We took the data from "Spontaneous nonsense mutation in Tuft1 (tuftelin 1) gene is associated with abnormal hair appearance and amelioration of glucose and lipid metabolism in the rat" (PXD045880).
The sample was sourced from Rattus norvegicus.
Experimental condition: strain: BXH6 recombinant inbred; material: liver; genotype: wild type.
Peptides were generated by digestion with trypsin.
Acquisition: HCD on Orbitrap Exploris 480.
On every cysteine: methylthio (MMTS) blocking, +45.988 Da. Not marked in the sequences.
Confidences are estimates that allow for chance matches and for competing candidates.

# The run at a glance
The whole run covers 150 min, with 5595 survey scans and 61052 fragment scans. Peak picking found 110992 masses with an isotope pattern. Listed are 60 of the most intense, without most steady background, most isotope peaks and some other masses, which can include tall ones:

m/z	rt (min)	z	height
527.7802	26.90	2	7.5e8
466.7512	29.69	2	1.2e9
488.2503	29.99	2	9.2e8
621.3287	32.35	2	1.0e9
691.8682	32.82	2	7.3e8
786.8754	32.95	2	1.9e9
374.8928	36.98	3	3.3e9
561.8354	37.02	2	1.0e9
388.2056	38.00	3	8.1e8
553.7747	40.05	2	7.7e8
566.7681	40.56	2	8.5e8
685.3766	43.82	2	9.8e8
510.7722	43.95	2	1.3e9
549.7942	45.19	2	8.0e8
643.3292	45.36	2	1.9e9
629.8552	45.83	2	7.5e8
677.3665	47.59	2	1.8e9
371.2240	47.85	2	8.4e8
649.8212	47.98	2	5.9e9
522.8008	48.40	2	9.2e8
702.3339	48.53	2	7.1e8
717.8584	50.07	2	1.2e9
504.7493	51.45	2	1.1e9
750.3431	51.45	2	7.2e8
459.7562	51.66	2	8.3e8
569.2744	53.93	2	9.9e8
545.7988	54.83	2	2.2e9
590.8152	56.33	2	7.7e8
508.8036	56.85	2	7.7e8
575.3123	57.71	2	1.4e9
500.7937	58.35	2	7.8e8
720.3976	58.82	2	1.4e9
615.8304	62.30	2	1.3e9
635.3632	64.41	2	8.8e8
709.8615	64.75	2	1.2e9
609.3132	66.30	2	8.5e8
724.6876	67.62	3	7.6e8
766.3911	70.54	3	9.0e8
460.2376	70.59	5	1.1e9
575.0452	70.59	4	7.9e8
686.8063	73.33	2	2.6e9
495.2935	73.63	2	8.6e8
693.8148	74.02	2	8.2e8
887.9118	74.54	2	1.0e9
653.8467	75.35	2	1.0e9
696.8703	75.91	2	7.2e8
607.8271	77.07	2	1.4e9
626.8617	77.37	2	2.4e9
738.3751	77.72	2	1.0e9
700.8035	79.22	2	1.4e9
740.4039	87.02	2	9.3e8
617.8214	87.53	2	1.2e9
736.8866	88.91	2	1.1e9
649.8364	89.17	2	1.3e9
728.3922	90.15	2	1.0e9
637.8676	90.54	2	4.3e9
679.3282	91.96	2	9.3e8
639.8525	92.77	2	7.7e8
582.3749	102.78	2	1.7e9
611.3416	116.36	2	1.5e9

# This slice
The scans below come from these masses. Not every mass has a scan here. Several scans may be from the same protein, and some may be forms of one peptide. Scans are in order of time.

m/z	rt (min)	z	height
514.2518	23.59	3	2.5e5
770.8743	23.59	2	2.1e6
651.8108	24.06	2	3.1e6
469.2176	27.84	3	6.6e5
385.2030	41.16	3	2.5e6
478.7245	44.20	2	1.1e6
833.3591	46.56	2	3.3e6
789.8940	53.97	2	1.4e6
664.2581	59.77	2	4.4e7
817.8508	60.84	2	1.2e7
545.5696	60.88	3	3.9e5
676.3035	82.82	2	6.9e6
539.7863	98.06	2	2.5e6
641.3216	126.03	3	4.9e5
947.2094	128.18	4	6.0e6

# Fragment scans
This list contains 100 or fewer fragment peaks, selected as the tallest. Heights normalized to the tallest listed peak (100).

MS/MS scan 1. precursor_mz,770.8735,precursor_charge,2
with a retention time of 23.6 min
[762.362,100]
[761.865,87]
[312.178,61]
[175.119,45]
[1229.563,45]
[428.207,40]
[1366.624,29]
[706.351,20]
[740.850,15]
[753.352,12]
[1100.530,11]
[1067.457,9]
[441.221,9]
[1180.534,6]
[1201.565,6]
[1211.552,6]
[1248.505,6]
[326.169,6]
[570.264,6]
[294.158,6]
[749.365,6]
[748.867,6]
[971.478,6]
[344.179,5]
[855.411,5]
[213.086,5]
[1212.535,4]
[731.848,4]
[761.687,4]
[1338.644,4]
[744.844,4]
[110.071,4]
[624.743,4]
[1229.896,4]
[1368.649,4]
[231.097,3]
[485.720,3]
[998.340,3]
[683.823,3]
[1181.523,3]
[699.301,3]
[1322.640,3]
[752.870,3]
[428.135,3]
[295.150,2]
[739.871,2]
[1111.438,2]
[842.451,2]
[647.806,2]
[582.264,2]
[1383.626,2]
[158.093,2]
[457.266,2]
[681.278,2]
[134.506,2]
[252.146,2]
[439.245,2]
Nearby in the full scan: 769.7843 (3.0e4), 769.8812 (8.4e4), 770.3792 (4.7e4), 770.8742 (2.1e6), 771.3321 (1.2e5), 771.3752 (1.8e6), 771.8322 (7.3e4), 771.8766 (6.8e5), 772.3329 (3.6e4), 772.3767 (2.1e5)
Potential peptides:
* ETILNDREEEHR - secure, 99%
Interpreted peaks:
762.36  parent-NH3++
761.87  parent-H2O++
312.18  y2
175.12  y1
1229.56  b10
428.21  y6++
1366.62  b11
706.35  y11++
1100.53  b9
1067.46  y8-NH3
441.22  y3
1180.53  y9-NH3
1201.57  a10
1211.55  b10-H2O
326.17  b3-H2O
570.26  y4
971.48  b8
344.18  b3
855.41  y6
213.09  b2-H2O
1212.54  b10-NH3
110.07  Imm-H
231.10  b2
485.72  y7++
683.82  b11++
699.30  y5
295.15  y2-NH3
158.09  y1-NH3
457.27  b4

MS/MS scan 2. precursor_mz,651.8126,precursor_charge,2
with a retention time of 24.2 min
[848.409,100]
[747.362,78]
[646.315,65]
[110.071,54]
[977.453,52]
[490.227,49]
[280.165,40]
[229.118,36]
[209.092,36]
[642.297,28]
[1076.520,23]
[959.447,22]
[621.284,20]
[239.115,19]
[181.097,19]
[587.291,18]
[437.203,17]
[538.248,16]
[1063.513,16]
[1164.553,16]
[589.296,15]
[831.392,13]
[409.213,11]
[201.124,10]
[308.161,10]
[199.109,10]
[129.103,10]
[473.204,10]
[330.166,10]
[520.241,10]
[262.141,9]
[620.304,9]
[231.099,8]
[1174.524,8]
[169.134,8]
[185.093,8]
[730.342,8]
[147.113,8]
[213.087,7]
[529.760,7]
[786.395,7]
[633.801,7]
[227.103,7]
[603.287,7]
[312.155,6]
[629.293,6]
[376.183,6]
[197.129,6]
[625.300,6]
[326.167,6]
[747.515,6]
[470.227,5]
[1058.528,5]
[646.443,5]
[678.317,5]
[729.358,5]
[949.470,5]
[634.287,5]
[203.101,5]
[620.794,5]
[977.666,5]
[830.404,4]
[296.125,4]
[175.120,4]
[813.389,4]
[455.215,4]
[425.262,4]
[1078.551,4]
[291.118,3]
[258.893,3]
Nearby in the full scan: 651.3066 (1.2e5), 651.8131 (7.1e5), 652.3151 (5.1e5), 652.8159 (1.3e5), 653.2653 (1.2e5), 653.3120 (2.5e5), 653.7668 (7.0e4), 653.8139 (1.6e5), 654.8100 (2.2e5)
Potential peptides:
* EPVETTGVNNDK - secure, 99%
Interpreted peaks:
848.41  y8
747.36  y7
646.32  y6
977.45  y9
490.23  y4
229.12  internal-VE
209.09  b2-H2O
1076.52  y10
959.45  y9-H2O
587.29  y11++
437.20  b4-H2O
538.25  b5-H2O
589.30  y5
831.39  y8-NH3
201.12  internal-VE-CO
308.16  b3-H2O
199.11  a2
129.10  y1-H2O
473.20  y4-NH3
330.17  internal-VET
262.14  y2
231.10  internal-ET
169.13  internal-PV-CO
185.09  internal-TT-H2O
730.34  y7-NH3
147.11  y1
213.09  internal-ET-H2O
529.76  y10-H2O++
227.10  b2
312.16  internal-VET-H2O
629.29  y6-NH3
376.18  y3
197.13  internal-PV
326.17  b3
729.36  y7-H2O
203.10  internal-TT
830.40  y8-H2O
455.22  b4

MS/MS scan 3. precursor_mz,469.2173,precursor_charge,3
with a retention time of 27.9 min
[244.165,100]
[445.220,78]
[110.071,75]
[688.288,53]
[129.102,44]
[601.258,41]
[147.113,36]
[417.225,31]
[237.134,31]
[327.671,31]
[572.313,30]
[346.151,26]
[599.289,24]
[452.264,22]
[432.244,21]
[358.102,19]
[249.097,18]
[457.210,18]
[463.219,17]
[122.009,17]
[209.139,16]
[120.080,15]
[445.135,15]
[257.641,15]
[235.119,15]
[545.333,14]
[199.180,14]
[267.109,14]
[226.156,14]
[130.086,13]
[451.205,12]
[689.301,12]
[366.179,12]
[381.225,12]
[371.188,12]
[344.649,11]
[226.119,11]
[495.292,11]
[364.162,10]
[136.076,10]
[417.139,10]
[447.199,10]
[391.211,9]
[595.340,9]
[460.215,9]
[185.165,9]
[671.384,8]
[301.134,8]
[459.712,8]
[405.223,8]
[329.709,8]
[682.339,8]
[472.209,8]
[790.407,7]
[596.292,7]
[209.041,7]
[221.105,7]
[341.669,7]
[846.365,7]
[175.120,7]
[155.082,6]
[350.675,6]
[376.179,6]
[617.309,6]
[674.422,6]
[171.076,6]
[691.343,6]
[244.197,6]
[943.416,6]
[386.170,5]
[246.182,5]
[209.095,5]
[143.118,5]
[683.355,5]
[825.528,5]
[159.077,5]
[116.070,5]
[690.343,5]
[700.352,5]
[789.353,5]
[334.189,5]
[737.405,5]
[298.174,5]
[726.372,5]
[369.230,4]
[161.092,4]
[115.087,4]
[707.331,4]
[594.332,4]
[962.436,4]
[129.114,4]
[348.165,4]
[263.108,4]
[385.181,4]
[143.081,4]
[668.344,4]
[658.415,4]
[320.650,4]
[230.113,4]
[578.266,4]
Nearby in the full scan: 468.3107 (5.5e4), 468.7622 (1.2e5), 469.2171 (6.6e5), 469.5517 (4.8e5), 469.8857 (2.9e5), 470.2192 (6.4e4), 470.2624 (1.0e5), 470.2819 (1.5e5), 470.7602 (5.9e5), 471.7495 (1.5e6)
Potential peptides:
* EPHVPGTSCAHPK - secure, 98%
Interpreted peaks:
244.17  y2
445.22  b4-H2O
110.07  Imm-H
688.29  y6
129.10  y1-H2O
601.26  y5
147.11  y1
237.13  internal-HV
346.15  b3-H2O
599.29  b6-H2O
452.26  y4
358.10  internal-CAH
463.22  parent-H2O+++
209.14  internal-HV-CO
445.14  internal-SCAH
235.12  internal-PH
226.16  y2-H2O
130.09  y1-NH3
381.23  y3
344.65  y6++
364.16  b3
391.21  internal-HVPG
301.13  y5++
472.21  y9++
846.37  y8
155.08  internal-PG
350.68  b7-H2O++
617.31  b6
943.42  y9
386.17  y7-H2O++
209.10  b2-H2O
159.08  internal-GT
700.35  b7-H2O
789.35  y7
334.19  internal-PHV
348.17  y10+++

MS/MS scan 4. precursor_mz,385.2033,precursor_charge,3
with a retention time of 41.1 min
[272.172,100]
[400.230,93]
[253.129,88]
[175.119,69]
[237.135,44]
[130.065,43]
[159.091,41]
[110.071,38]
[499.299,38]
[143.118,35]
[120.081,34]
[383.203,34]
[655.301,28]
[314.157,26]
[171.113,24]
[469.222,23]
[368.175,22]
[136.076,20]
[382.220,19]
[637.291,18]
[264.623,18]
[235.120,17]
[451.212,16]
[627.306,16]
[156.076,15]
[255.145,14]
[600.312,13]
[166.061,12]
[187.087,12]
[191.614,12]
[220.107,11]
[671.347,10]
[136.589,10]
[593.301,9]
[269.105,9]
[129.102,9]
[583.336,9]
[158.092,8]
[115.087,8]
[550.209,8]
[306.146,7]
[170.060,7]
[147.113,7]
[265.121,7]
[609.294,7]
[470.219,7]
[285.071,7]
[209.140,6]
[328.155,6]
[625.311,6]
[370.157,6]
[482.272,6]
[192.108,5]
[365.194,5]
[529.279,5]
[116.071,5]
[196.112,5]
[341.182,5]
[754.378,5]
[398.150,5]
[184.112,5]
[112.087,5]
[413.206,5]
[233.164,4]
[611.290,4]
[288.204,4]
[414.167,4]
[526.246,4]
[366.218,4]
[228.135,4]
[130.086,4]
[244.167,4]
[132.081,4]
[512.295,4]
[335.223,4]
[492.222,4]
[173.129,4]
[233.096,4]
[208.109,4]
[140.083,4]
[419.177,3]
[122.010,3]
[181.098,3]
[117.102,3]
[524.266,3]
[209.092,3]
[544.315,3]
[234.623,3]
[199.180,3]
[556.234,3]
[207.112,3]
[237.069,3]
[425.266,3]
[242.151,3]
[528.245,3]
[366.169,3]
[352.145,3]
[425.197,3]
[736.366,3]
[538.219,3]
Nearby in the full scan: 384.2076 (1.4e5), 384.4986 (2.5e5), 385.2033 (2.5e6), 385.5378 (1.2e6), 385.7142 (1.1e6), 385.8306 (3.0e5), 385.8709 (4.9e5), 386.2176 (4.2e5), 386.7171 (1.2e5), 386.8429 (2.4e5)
Potential peptides:
* VHMTWVQPR - secure, 99%
Interpreted peaks:
272.17  y2
400.23  y3
175.12  y1
237.14  b2
159.09  Imm-W
110.07  Imm-H
499.30  y4
383.20  y3-NH3
655.30  b5
469.22  b4
368.18  b3
382.22  y3-H2O
637.29  b5-H2O
451.21  b4-H2O
627.31  a5
255.15  y2-NH3
136.59  y2++
269.11  internal-HM
158.09  y1-NH3
209.14  a2
328.16  b5++
370.16  internal-HMT
482.27  y4-NH3
192.11  y3-NH3++
112.09  Imm-R-NH3
228.14  internal-VQ
233.10  internal-MT
419.18  internal-MTW
556.23  internal-HMTW
352.15  internal-HMT-H2O
736.37  b6-H2O

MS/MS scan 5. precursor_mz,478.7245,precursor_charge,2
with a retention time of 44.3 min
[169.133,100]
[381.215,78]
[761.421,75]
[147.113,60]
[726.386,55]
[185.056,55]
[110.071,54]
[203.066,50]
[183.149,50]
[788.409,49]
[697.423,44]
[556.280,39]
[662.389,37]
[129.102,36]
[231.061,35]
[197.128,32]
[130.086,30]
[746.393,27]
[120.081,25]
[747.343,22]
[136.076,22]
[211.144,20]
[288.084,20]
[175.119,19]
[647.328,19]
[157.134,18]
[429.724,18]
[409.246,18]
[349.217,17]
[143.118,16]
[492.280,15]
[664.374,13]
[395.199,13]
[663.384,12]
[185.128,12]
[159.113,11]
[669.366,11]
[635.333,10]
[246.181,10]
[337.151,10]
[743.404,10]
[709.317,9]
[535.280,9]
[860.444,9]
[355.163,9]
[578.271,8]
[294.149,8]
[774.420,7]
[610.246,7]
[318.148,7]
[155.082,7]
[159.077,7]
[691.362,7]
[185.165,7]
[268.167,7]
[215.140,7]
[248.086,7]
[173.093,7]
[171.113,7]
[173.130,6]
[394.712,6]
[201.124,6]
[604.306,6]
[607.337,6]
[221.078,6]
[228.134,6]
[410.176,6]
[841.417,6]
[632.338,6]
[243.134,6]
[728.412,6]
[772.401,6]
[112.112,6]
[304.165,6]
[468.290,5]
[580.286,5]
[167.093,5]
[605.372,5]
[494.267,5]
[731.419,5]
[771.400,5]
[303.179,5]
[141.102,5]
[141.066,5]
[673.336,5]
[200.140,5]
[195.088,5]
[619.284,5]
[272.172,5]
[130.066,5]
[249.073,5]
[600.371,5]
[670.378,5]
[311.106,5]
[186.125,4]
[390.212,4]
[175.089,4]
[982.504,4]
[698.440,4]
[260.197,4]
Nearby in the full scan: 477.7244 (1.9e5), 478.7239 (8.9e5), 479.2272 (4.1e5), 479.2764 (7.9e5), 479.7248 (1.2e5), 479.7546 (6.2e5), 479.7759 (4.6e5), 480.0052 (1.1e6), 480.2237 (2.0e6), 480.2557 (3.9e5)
Potential peptides:
* DDGLM[Oxidation]YVK - secure, 99%
Interpreted peaks:
147.11  y1
726.39  y6
203.07  a2
556.28  y4
662.39  y6-CH4SO
129.10  y1-H2O
231.06  b2
130.09  y1-NH3
136.08  Imm-Y
288.08  b3
409.25  y3
492.28  y4-CH4SO
669.37  y5
246.18  y2
318.15  internal-GLM[Oxidation]
410.18  internal-M[Oxidation]YV
841.42  y7

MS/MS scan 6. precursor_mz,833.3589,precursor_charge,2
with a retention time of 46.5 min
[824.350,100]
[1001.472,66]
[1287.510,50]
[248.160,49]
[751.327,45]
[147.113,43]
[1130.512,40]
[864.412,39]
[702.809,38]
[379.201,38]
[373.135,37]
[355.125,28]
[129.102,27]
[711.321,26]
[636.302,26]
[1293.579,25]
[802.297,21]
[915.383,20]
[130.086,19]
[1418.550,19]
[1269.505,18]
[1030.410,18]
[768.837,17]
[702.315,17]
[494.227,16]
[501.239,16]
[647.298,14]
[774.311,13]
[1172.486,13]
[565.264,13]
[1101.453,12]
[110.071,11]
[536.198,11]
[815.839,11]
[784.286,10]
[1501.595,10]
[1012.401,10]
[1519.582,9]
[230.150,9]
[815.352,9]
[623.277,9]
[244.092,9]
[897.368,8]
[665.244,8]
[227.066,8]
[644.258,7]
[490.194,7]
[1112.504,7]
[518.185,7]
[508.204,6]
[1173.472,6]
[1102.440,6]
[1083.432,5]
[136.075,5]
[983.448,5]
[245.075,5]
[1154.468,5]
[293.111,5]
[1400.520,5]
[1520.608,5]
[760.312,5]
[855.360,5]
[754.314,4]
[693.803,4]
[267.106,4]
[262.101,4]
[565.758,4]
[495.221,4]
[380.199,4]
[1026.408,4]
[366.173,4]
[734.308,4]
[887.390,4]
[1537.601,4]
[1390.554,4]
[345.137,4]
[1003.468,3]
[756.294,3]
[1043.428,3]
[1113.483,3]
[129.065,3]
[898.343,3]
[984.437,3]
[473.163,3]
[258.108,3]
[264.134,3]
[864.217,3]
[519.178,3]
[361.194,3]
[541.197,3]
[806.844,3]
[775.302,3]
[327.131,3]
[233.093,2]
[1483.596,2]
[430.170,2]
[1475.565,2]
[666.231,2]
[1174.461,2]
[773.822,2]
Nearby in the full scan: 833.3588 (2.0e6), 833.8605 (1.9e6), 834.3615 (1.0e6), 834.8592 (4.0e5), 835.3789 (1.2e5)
Potential peptides:
* EDQYEHLDAADMTK - secure, 99%
Interpreted peaks:
824.35  parent-H2O++
1001.47  y9
1287.51  b11
248.16  y2
751.33  y7
147.11  y1
1130.51  y10
864.41  y8
702.81  y12-NH3++
379.20  y3
373.14  b3
355.13  b3-H2O
129.10  y1-H2O
711.32  y12++
636.30  y6
1293.58  y11
802.30  b6
915.38  b7
130.09  y1-NH3
1418.55  b12
1269.51  b11-H2O
1030.41  b8
768.84  y13++
702.32  y12-H2O++
494.23  y4
501.24  y9++
647.30  y11++
1172.49  b10
565.26  y5
1101.45  b9
110.07  Imm-H
536.20  b4
784.29  b6-H2O
1501.60  b13-H2O
1012.40  b8-H2O
230.15  y2-H2O
244.09  internal-DQ
897.37  b7-H2O
665.24  b5
227.07  b2-H2O
644.26  b11++
1112.50  y10-H2O
518.19  b4-H2O
508.20  a4
1083.43  b9-H2O
136.08  Imm-Y
245.08  b2
1154.47  b10-H2O
293.11  internal-YE
267.11  internal-EH
565.76  y10++
495.22  internal-EHLD
734.31  y7-NH3
887.39  a7
1390.55  a12
345.14  a3
1113.48  y10-NH3
984.44  y9-NH3
258.11  internal-DAA
430.17  internal-YEH

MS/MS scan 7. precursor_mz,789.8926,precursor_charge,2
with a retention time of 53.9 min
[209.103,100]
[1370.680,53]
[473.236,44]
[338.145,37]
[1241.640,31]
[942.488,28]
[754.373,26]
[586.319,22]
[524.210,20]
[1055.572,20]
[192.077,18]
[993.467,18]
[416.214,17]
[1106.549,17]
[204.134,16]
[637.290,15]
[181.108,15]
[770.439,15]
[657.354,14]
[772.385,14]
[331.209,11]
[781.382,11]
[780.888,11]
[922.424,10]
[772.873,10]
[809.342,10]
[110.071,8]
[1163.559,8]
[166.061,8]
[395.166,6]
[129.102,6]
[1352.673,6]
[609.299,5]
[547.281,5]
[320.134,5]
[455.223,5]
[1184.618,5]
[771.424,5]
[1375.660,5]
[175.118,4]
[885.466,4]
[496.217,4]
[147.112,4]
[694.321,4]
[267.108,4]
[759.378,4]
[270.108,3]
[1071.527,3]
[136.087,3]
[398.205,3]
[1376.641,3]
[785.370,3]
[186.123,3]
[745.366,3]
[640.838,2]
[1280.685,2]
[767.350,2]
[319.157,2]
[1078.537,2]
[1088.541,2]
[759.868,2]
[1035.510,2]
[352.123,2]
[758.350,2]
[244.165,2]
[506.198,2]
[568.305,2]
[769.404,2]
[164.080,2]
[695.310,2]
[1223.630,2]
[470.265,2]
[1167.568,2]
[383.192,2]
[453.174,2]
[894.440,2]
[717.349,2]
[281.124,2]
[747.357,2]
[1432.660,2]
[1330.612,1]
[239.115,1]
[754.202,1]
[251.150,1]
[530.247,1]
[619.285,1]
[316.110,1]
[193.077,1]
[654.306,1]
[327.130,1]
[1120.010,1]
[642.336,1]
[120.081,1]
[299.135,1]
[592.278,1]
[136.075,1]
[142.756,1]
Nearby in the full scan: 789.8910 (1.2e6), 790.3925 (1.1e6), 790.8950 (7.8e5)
Potential peptides:
* AHEGEIGDLALGPDGK - secure, 99%
Interpreted peaks:
209.10  b2
1370.68  y14
473.24  y5
338.15  b3
1241.64  y13
942.49  y10
754.37  y15++
586.32  y6
524.21  b5
1055.57  y11
993.47  b10
416.21  y4
1106.55  b11
204.13  y2
637.29  b6
181.11  a2
770.44  y8
657.35  y7
781.38  parent-NH3++
780.89  parent-H2O++
922.42  b9
809.34  b8
110.07  Imm-H
1163.56  b12
395.17  b4
129.10  y1-H2O
1352.67  y14-H2O
609.30  a6
320.13  b3-H2O
455.22  y5-H2O
1184.62  y12
1375.66  b14
885.47  y9
496.22  a5
147.11  y1
694.32  b7
267.11  internal-HE
270.11  internal-GPD
398.21  y4-H2O
186.12  y2-H2O
745.37  y15-H2O++
319.16  y3
1088.54  b11-H2O
506.20  b5-H2O
568.31  y6-H2O
1223.63  y13-H2O
383.19  internal-LGPD
453.17  internal-HEGE
1432.66  b15
239.12  internal-HE-CO
619.29  b6-H2O
327.13  internal-GPDG

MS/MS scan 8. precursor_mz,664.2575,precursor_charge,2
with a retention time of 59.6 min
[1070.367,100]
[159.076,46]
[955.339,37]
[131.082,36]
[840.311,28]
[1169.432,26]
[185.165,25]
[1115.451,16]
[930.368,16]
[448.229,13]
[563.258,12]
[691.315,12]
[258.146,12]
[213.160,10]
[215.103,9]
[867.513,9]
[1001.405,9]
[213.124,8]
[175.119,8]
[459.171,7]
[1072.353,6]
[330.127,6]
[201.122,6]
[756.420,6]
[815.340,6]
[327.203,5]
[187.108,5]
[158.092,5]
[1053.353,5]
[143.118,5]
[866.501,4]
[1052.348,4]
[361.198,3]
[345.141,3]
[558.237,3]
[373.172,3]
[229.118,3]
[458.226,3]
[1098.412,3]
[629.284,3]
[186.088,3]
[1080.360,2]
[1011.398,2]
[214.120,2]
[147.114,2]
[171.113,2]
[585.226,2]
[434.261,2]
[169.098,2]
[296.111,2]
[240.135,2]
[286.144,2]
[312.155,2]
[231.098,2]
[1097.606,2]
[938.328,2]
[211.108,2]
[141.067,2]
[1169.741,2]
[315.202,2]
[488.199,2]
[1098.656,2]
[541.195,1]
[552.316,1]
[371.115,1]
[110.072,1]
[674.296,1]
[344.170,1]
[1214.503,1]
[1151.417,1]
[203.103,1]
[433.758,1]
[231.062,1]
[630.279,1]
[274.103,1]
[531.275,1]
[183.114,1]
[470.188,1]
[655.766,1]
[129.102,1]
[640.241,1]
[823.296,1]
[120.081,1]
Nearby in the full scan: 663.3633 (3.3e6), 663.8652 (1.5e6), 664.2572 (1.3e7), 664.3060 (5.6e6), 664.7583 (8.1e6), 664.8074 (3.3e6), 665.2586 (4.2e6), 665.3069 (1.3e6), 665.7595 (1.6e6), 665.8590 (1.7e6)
Potential peptides:
* SAVDDCQDSWR - secure, 99%
Interpreted peaks:
1070.37  y8
159.08  b2
955.34  y7
131.08  a2
840.31  y6
1169.43  y9
448.23  y3
563.26  y4
691.32  y5
258.15  b3
215.10  internal-VD
175.12  y1
330.13  internal-VDD
187.11  internal-VD-CO
158.09  y1-NH3
1053.35  y8-H2O isotope
143.12  internal-AV-CO
1052.35  y8-H2O
361.20  y2
373.17  b4
171.11  internal-AV
585.23  y9++
240.14  b3-H2O
141.07  b2-H2O
488.20  b5
674.30  y5-NH3
344.17  y2-NH3
1151.42  y9-H2O
231.06  internal-DD
470.19  b5-H2O

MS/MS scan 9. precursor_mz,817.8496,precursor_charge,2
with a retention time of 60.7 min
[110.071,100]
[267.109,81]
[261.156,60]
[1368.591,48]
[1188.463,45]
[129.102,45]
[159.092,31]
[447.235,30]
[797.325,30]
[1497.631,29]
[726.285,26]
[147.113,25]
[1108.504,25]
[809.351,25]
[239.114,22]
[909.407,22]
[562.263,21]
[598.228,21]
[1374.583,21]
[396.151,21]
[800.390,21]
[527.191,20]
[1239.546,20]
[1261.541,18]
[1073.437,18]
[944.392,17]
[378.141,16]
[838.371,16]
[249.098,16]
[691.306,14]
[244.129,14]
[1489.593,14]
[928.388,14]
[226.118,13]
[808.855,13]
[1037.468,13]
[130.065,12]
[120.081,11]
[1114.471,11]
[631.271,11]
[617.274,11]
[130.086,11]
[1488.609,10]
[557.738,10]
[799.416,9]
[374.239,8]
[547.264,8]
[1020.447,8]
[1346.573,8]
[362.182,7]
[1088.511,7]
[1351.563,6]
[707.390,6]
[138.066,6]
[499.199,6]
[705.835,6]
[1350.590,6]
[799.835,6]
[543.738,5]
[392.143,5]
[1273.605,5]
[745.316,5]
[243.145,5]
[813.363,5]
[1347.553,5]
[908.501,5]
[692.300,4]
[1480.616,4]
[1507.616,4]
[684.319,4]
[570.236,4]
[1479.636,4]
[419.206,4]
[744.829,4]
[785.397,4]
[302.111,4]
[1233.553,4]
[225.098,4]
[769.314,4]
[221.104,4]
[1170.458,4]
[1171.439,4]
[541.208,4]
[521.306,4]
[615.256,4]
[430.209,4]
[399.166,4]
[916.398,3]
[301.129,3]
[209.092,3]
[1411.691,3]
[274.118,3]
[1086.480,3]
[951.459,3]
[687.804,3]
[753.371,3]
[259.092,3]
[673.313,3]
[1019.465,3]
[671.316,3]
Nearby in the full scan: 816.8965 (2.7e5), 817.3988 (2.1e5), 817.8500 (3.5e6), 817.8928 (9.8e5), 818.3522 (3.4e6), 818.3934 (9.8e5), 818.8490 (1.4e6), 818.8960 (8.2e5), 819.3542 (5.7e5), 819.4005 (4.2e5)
Potential peptides:
* HEEMAQAFEDWNK - secure, 99%
Interpreted peaks:
110.07  Imm-H
267.11  b2
261.16  y2
1368.59  y11
1188.46  b10
129.10  y1-H2O
159.09  Imm-W
447.24  y3
797.33  b7
1497.63  y12
726.29  b6
147.11  y1
1108.50  y9
239.11  a2
909.41  y7
562.26  y4
598.23  b5
396.15  b3
527.19  b4
1239.55  y10
1073.44  b9
944.39  b8
378.14  b3-H2O
838.37  y6
249.10  b2-H2O
691.31  y5
244.13  y2-NH3
1037.47  y8
120.08  Imm-F
130.09  y1-NH3
1020.45  y8-NH3
1351.56  y11-NH3
499.20  a4
392.14  internal-FED
243.15  y2-H2O
1480.62  y12-NH3
570.24  a5
302.11  internal-DW
1170.46  b10-H2O
1171.44  b10-NH3
430.21  y3-NH3
399.17  b7++
916.40  a8
301.13  internal-WN
274.12  internal-DW-CO
259.09  internal-EE
1019.47  y8-H2O

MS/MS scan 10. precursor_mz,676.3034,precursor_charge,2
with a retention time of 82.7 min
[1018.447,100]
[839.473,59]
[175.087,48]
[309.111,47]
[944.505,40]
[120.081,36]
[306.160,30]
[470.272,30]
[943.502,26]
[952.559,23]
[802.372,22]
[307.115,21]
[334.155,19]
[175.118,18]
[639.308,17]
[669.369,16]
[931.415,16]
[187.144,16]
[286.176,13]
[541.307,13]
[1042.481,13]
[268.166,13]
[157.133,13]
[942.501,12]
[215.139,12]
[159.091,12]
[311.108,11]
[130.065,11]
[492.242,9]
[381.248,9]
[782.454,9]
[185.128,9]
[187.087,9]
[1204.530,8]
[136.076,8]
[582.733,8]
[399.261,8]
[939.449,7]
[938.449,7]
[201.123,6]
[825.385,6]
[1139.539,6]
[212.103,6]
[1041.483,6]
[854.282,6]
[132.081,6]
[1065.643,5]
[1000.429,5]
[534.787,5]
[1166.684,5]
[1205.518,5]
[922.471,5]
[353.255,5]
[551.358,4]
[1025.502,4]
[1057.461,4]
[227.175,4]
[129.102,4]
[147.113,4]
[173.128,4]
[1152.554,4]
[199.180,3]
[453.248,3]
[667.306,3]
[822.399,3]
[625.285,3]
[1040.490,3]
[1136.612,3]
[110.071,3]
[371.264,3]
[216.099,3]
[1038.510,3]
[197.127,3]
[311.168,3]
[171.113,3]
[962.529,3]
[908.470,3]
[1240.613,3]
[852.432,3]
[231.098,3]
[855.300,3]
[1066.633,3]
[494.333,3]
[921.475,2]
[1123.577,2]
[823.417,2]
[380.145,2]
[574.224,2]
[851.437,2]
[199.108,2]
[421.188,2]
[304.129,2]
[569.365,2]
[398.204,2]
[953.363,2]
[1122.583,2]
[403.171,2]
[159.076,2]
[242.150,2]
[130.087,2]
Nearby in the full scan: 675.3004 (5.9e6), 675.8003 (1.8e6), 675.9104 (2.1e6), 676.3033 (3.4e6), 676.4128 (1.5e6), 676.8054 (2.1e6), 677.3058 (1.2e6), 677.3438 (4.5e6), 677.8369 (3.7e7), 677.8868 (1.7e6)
Potential peptides:
* FWSEYFTTDR - secure, 99%
Interpreted peaks:
1018.45  y8
120.08  Imm-F
306.16  a2
802.37  y6
334.16  b2
175.12  y1
639.31  y5
931.42  y7
159.09  Imm-W
492.24  y4
1204.53  y9
136.08  Imm-Y
1000.43  y8-H2O
380.15  internal-SEY
421.19  b3
Probable co-eluting peptide: LATLLGLQAPPTR, charge 2, m/z 675.91; its peaks: b2 185.13, b3 286.18, b4 399.26, y4 470.27, y5 541.31, b6 569.37, y6 669.37, y7 782.45, y8 839.47, y9 952.56, y10 1065.64, y11 1166.68

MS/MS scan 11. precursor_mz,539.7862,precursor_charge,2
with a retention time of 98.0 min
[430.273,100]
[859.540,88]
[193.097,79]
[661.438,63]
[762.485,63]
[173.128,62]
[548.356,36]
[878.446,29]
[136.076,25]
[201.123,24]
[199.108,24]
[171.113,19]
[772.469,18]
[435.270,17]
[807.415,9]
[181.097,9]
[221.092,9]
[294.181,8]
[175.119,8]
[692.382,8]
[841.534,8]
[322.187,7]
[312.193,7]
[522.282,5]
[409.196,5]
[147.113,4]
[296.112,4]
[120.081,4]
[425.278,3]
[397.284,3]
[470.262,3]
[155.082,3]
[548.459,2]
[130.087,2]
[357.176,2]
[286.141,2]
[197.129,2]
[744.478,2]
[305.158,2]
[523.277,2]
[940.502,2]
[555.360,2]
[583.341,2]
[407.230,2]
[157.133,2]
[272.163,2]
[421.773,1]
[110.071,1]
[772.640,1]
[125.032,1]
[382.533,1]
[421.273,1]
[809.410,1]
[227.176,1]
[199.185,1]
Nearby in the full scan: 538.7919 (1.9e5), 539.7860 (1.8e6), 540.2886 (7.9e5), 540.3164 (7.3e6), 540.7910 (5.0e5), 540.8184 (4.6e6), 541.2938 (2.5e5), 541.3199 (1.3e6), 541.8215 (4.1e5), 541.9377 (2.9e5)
Potential peptides:
* SLADGILLCK - secure, 99%
Interpreted peaks:
173.13  a2
878.45  y8
201.12  b2
807.42  y7
692.38  y6
522.28  y4
409.20  y3
147.11  y1
296.11  y2
130.09  y1-NH3
272.16  b3

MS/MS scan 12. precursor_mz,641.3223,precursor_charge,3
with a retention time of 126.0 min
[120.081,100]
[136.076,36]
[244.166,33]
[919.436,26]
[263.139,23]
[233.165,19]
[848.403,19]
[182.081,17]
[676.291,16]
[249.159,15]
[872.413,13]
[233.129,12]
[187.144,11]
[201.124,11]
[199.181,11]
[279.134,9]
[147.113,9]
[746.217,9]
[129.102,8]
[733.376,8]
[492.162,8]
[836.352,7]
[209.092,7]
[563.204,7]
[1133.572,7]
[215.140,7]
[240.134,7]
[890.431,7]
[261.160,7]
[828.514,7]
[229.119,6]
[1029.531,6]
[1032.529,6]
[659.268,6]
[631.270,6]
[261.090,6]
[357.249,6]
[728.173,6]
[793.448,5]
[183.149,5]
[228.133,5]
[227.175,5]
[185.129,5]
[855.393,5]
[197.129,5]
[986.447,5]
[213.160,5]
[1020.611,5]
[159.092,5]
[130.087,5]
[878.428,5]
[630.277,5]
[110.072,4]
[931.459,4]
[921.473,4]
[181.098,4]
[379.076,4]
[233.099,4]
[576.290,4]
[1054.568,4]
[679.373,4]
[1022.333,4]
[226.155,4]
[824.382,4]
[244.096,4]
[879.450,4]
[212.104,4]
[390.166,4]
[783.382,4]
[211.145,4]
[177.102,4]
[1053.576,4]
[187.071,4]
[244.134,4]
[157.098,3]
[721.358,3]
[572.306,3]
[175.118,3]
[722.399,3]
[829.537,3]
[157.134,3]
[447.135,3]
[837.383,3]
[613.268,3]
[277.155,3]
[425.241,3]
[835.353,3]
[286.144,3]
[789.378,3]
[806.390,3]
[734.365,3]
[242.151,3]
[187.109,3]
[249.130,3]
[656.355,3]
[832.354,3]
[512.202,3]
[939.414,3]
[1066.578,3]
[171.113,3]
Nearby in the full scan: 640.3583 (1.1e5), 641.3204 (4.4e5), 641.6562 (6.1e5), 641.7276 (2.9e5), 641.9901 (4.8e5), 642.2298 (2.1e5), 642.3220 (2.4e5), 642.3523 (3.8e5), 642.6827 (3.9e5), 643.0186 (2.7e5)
Potential peptides:
* FLDGNELTLADCNLLPK - secure, 99%
Interpreted peaks:
120.08  Imm-F
244.17  y2
919.44  y8
233.17  a2
848.40  y7
676.29  b6
872.41  b8-H2O
147.11  y1
129.10  y1-H2O
733.38  y6
492.16  internal-DCNL
1133.57  y10
890.43  b8
261.16  b2
1032.53  y9
659.27  b6-NH3
357.25  y3
130.09  y1-NH3
379.08  internal-DCN
226.16  y2-H2O
789.38  b7

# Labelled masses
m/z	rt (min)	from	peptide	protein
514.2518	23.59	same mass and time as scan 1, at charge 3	ETILNDREEEHR	Hsd3b5
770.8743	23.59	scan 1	ETILNDREEEHR	Hsd3b5
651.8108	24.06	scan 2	EPVETTGVNNDK	Ciapin1
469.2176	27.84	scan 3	EPHVPGTSCAHPK	Shfl
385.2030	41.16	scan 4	VHMTWVQPR	Psmd13
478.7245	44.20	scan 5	DDGLM[Oxidation]YVK	Aadac
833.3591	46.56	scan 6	EDQYEHLDAADMTK	Hspa4
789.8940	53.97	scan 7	AHEGEIGDLALGPDGK	Preb
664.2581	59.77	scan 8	SAVDDCQDSWR	Pgd
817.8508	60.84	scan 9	HEEMAQAFEDWNK	Pgd
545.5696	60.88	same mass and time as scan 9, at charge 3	HEEMAQAFEDWNK	Pgd
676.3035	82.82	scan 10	FWSEYFTTDR	Aadac
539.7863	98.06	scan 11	SLADGILLCK	Pls1
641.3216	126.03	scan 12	FLDGNELTLADCNLLPK	Clic1
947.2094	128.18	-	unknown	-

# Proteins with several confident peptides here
- Scans 5 and 10: 2 peptides of Arylacetamide deacetylase (Aadac, Q9QZH8). These scans cover residues 248-257 and 346-353 of its 398 residues.
- Scans 8 and 9: 2 peptides of 6-phosphogluconate dehydrogenase, decarboxylating (Pgd, P85968). These scans cover residues 213-225 and 397-407 of its 483 residues.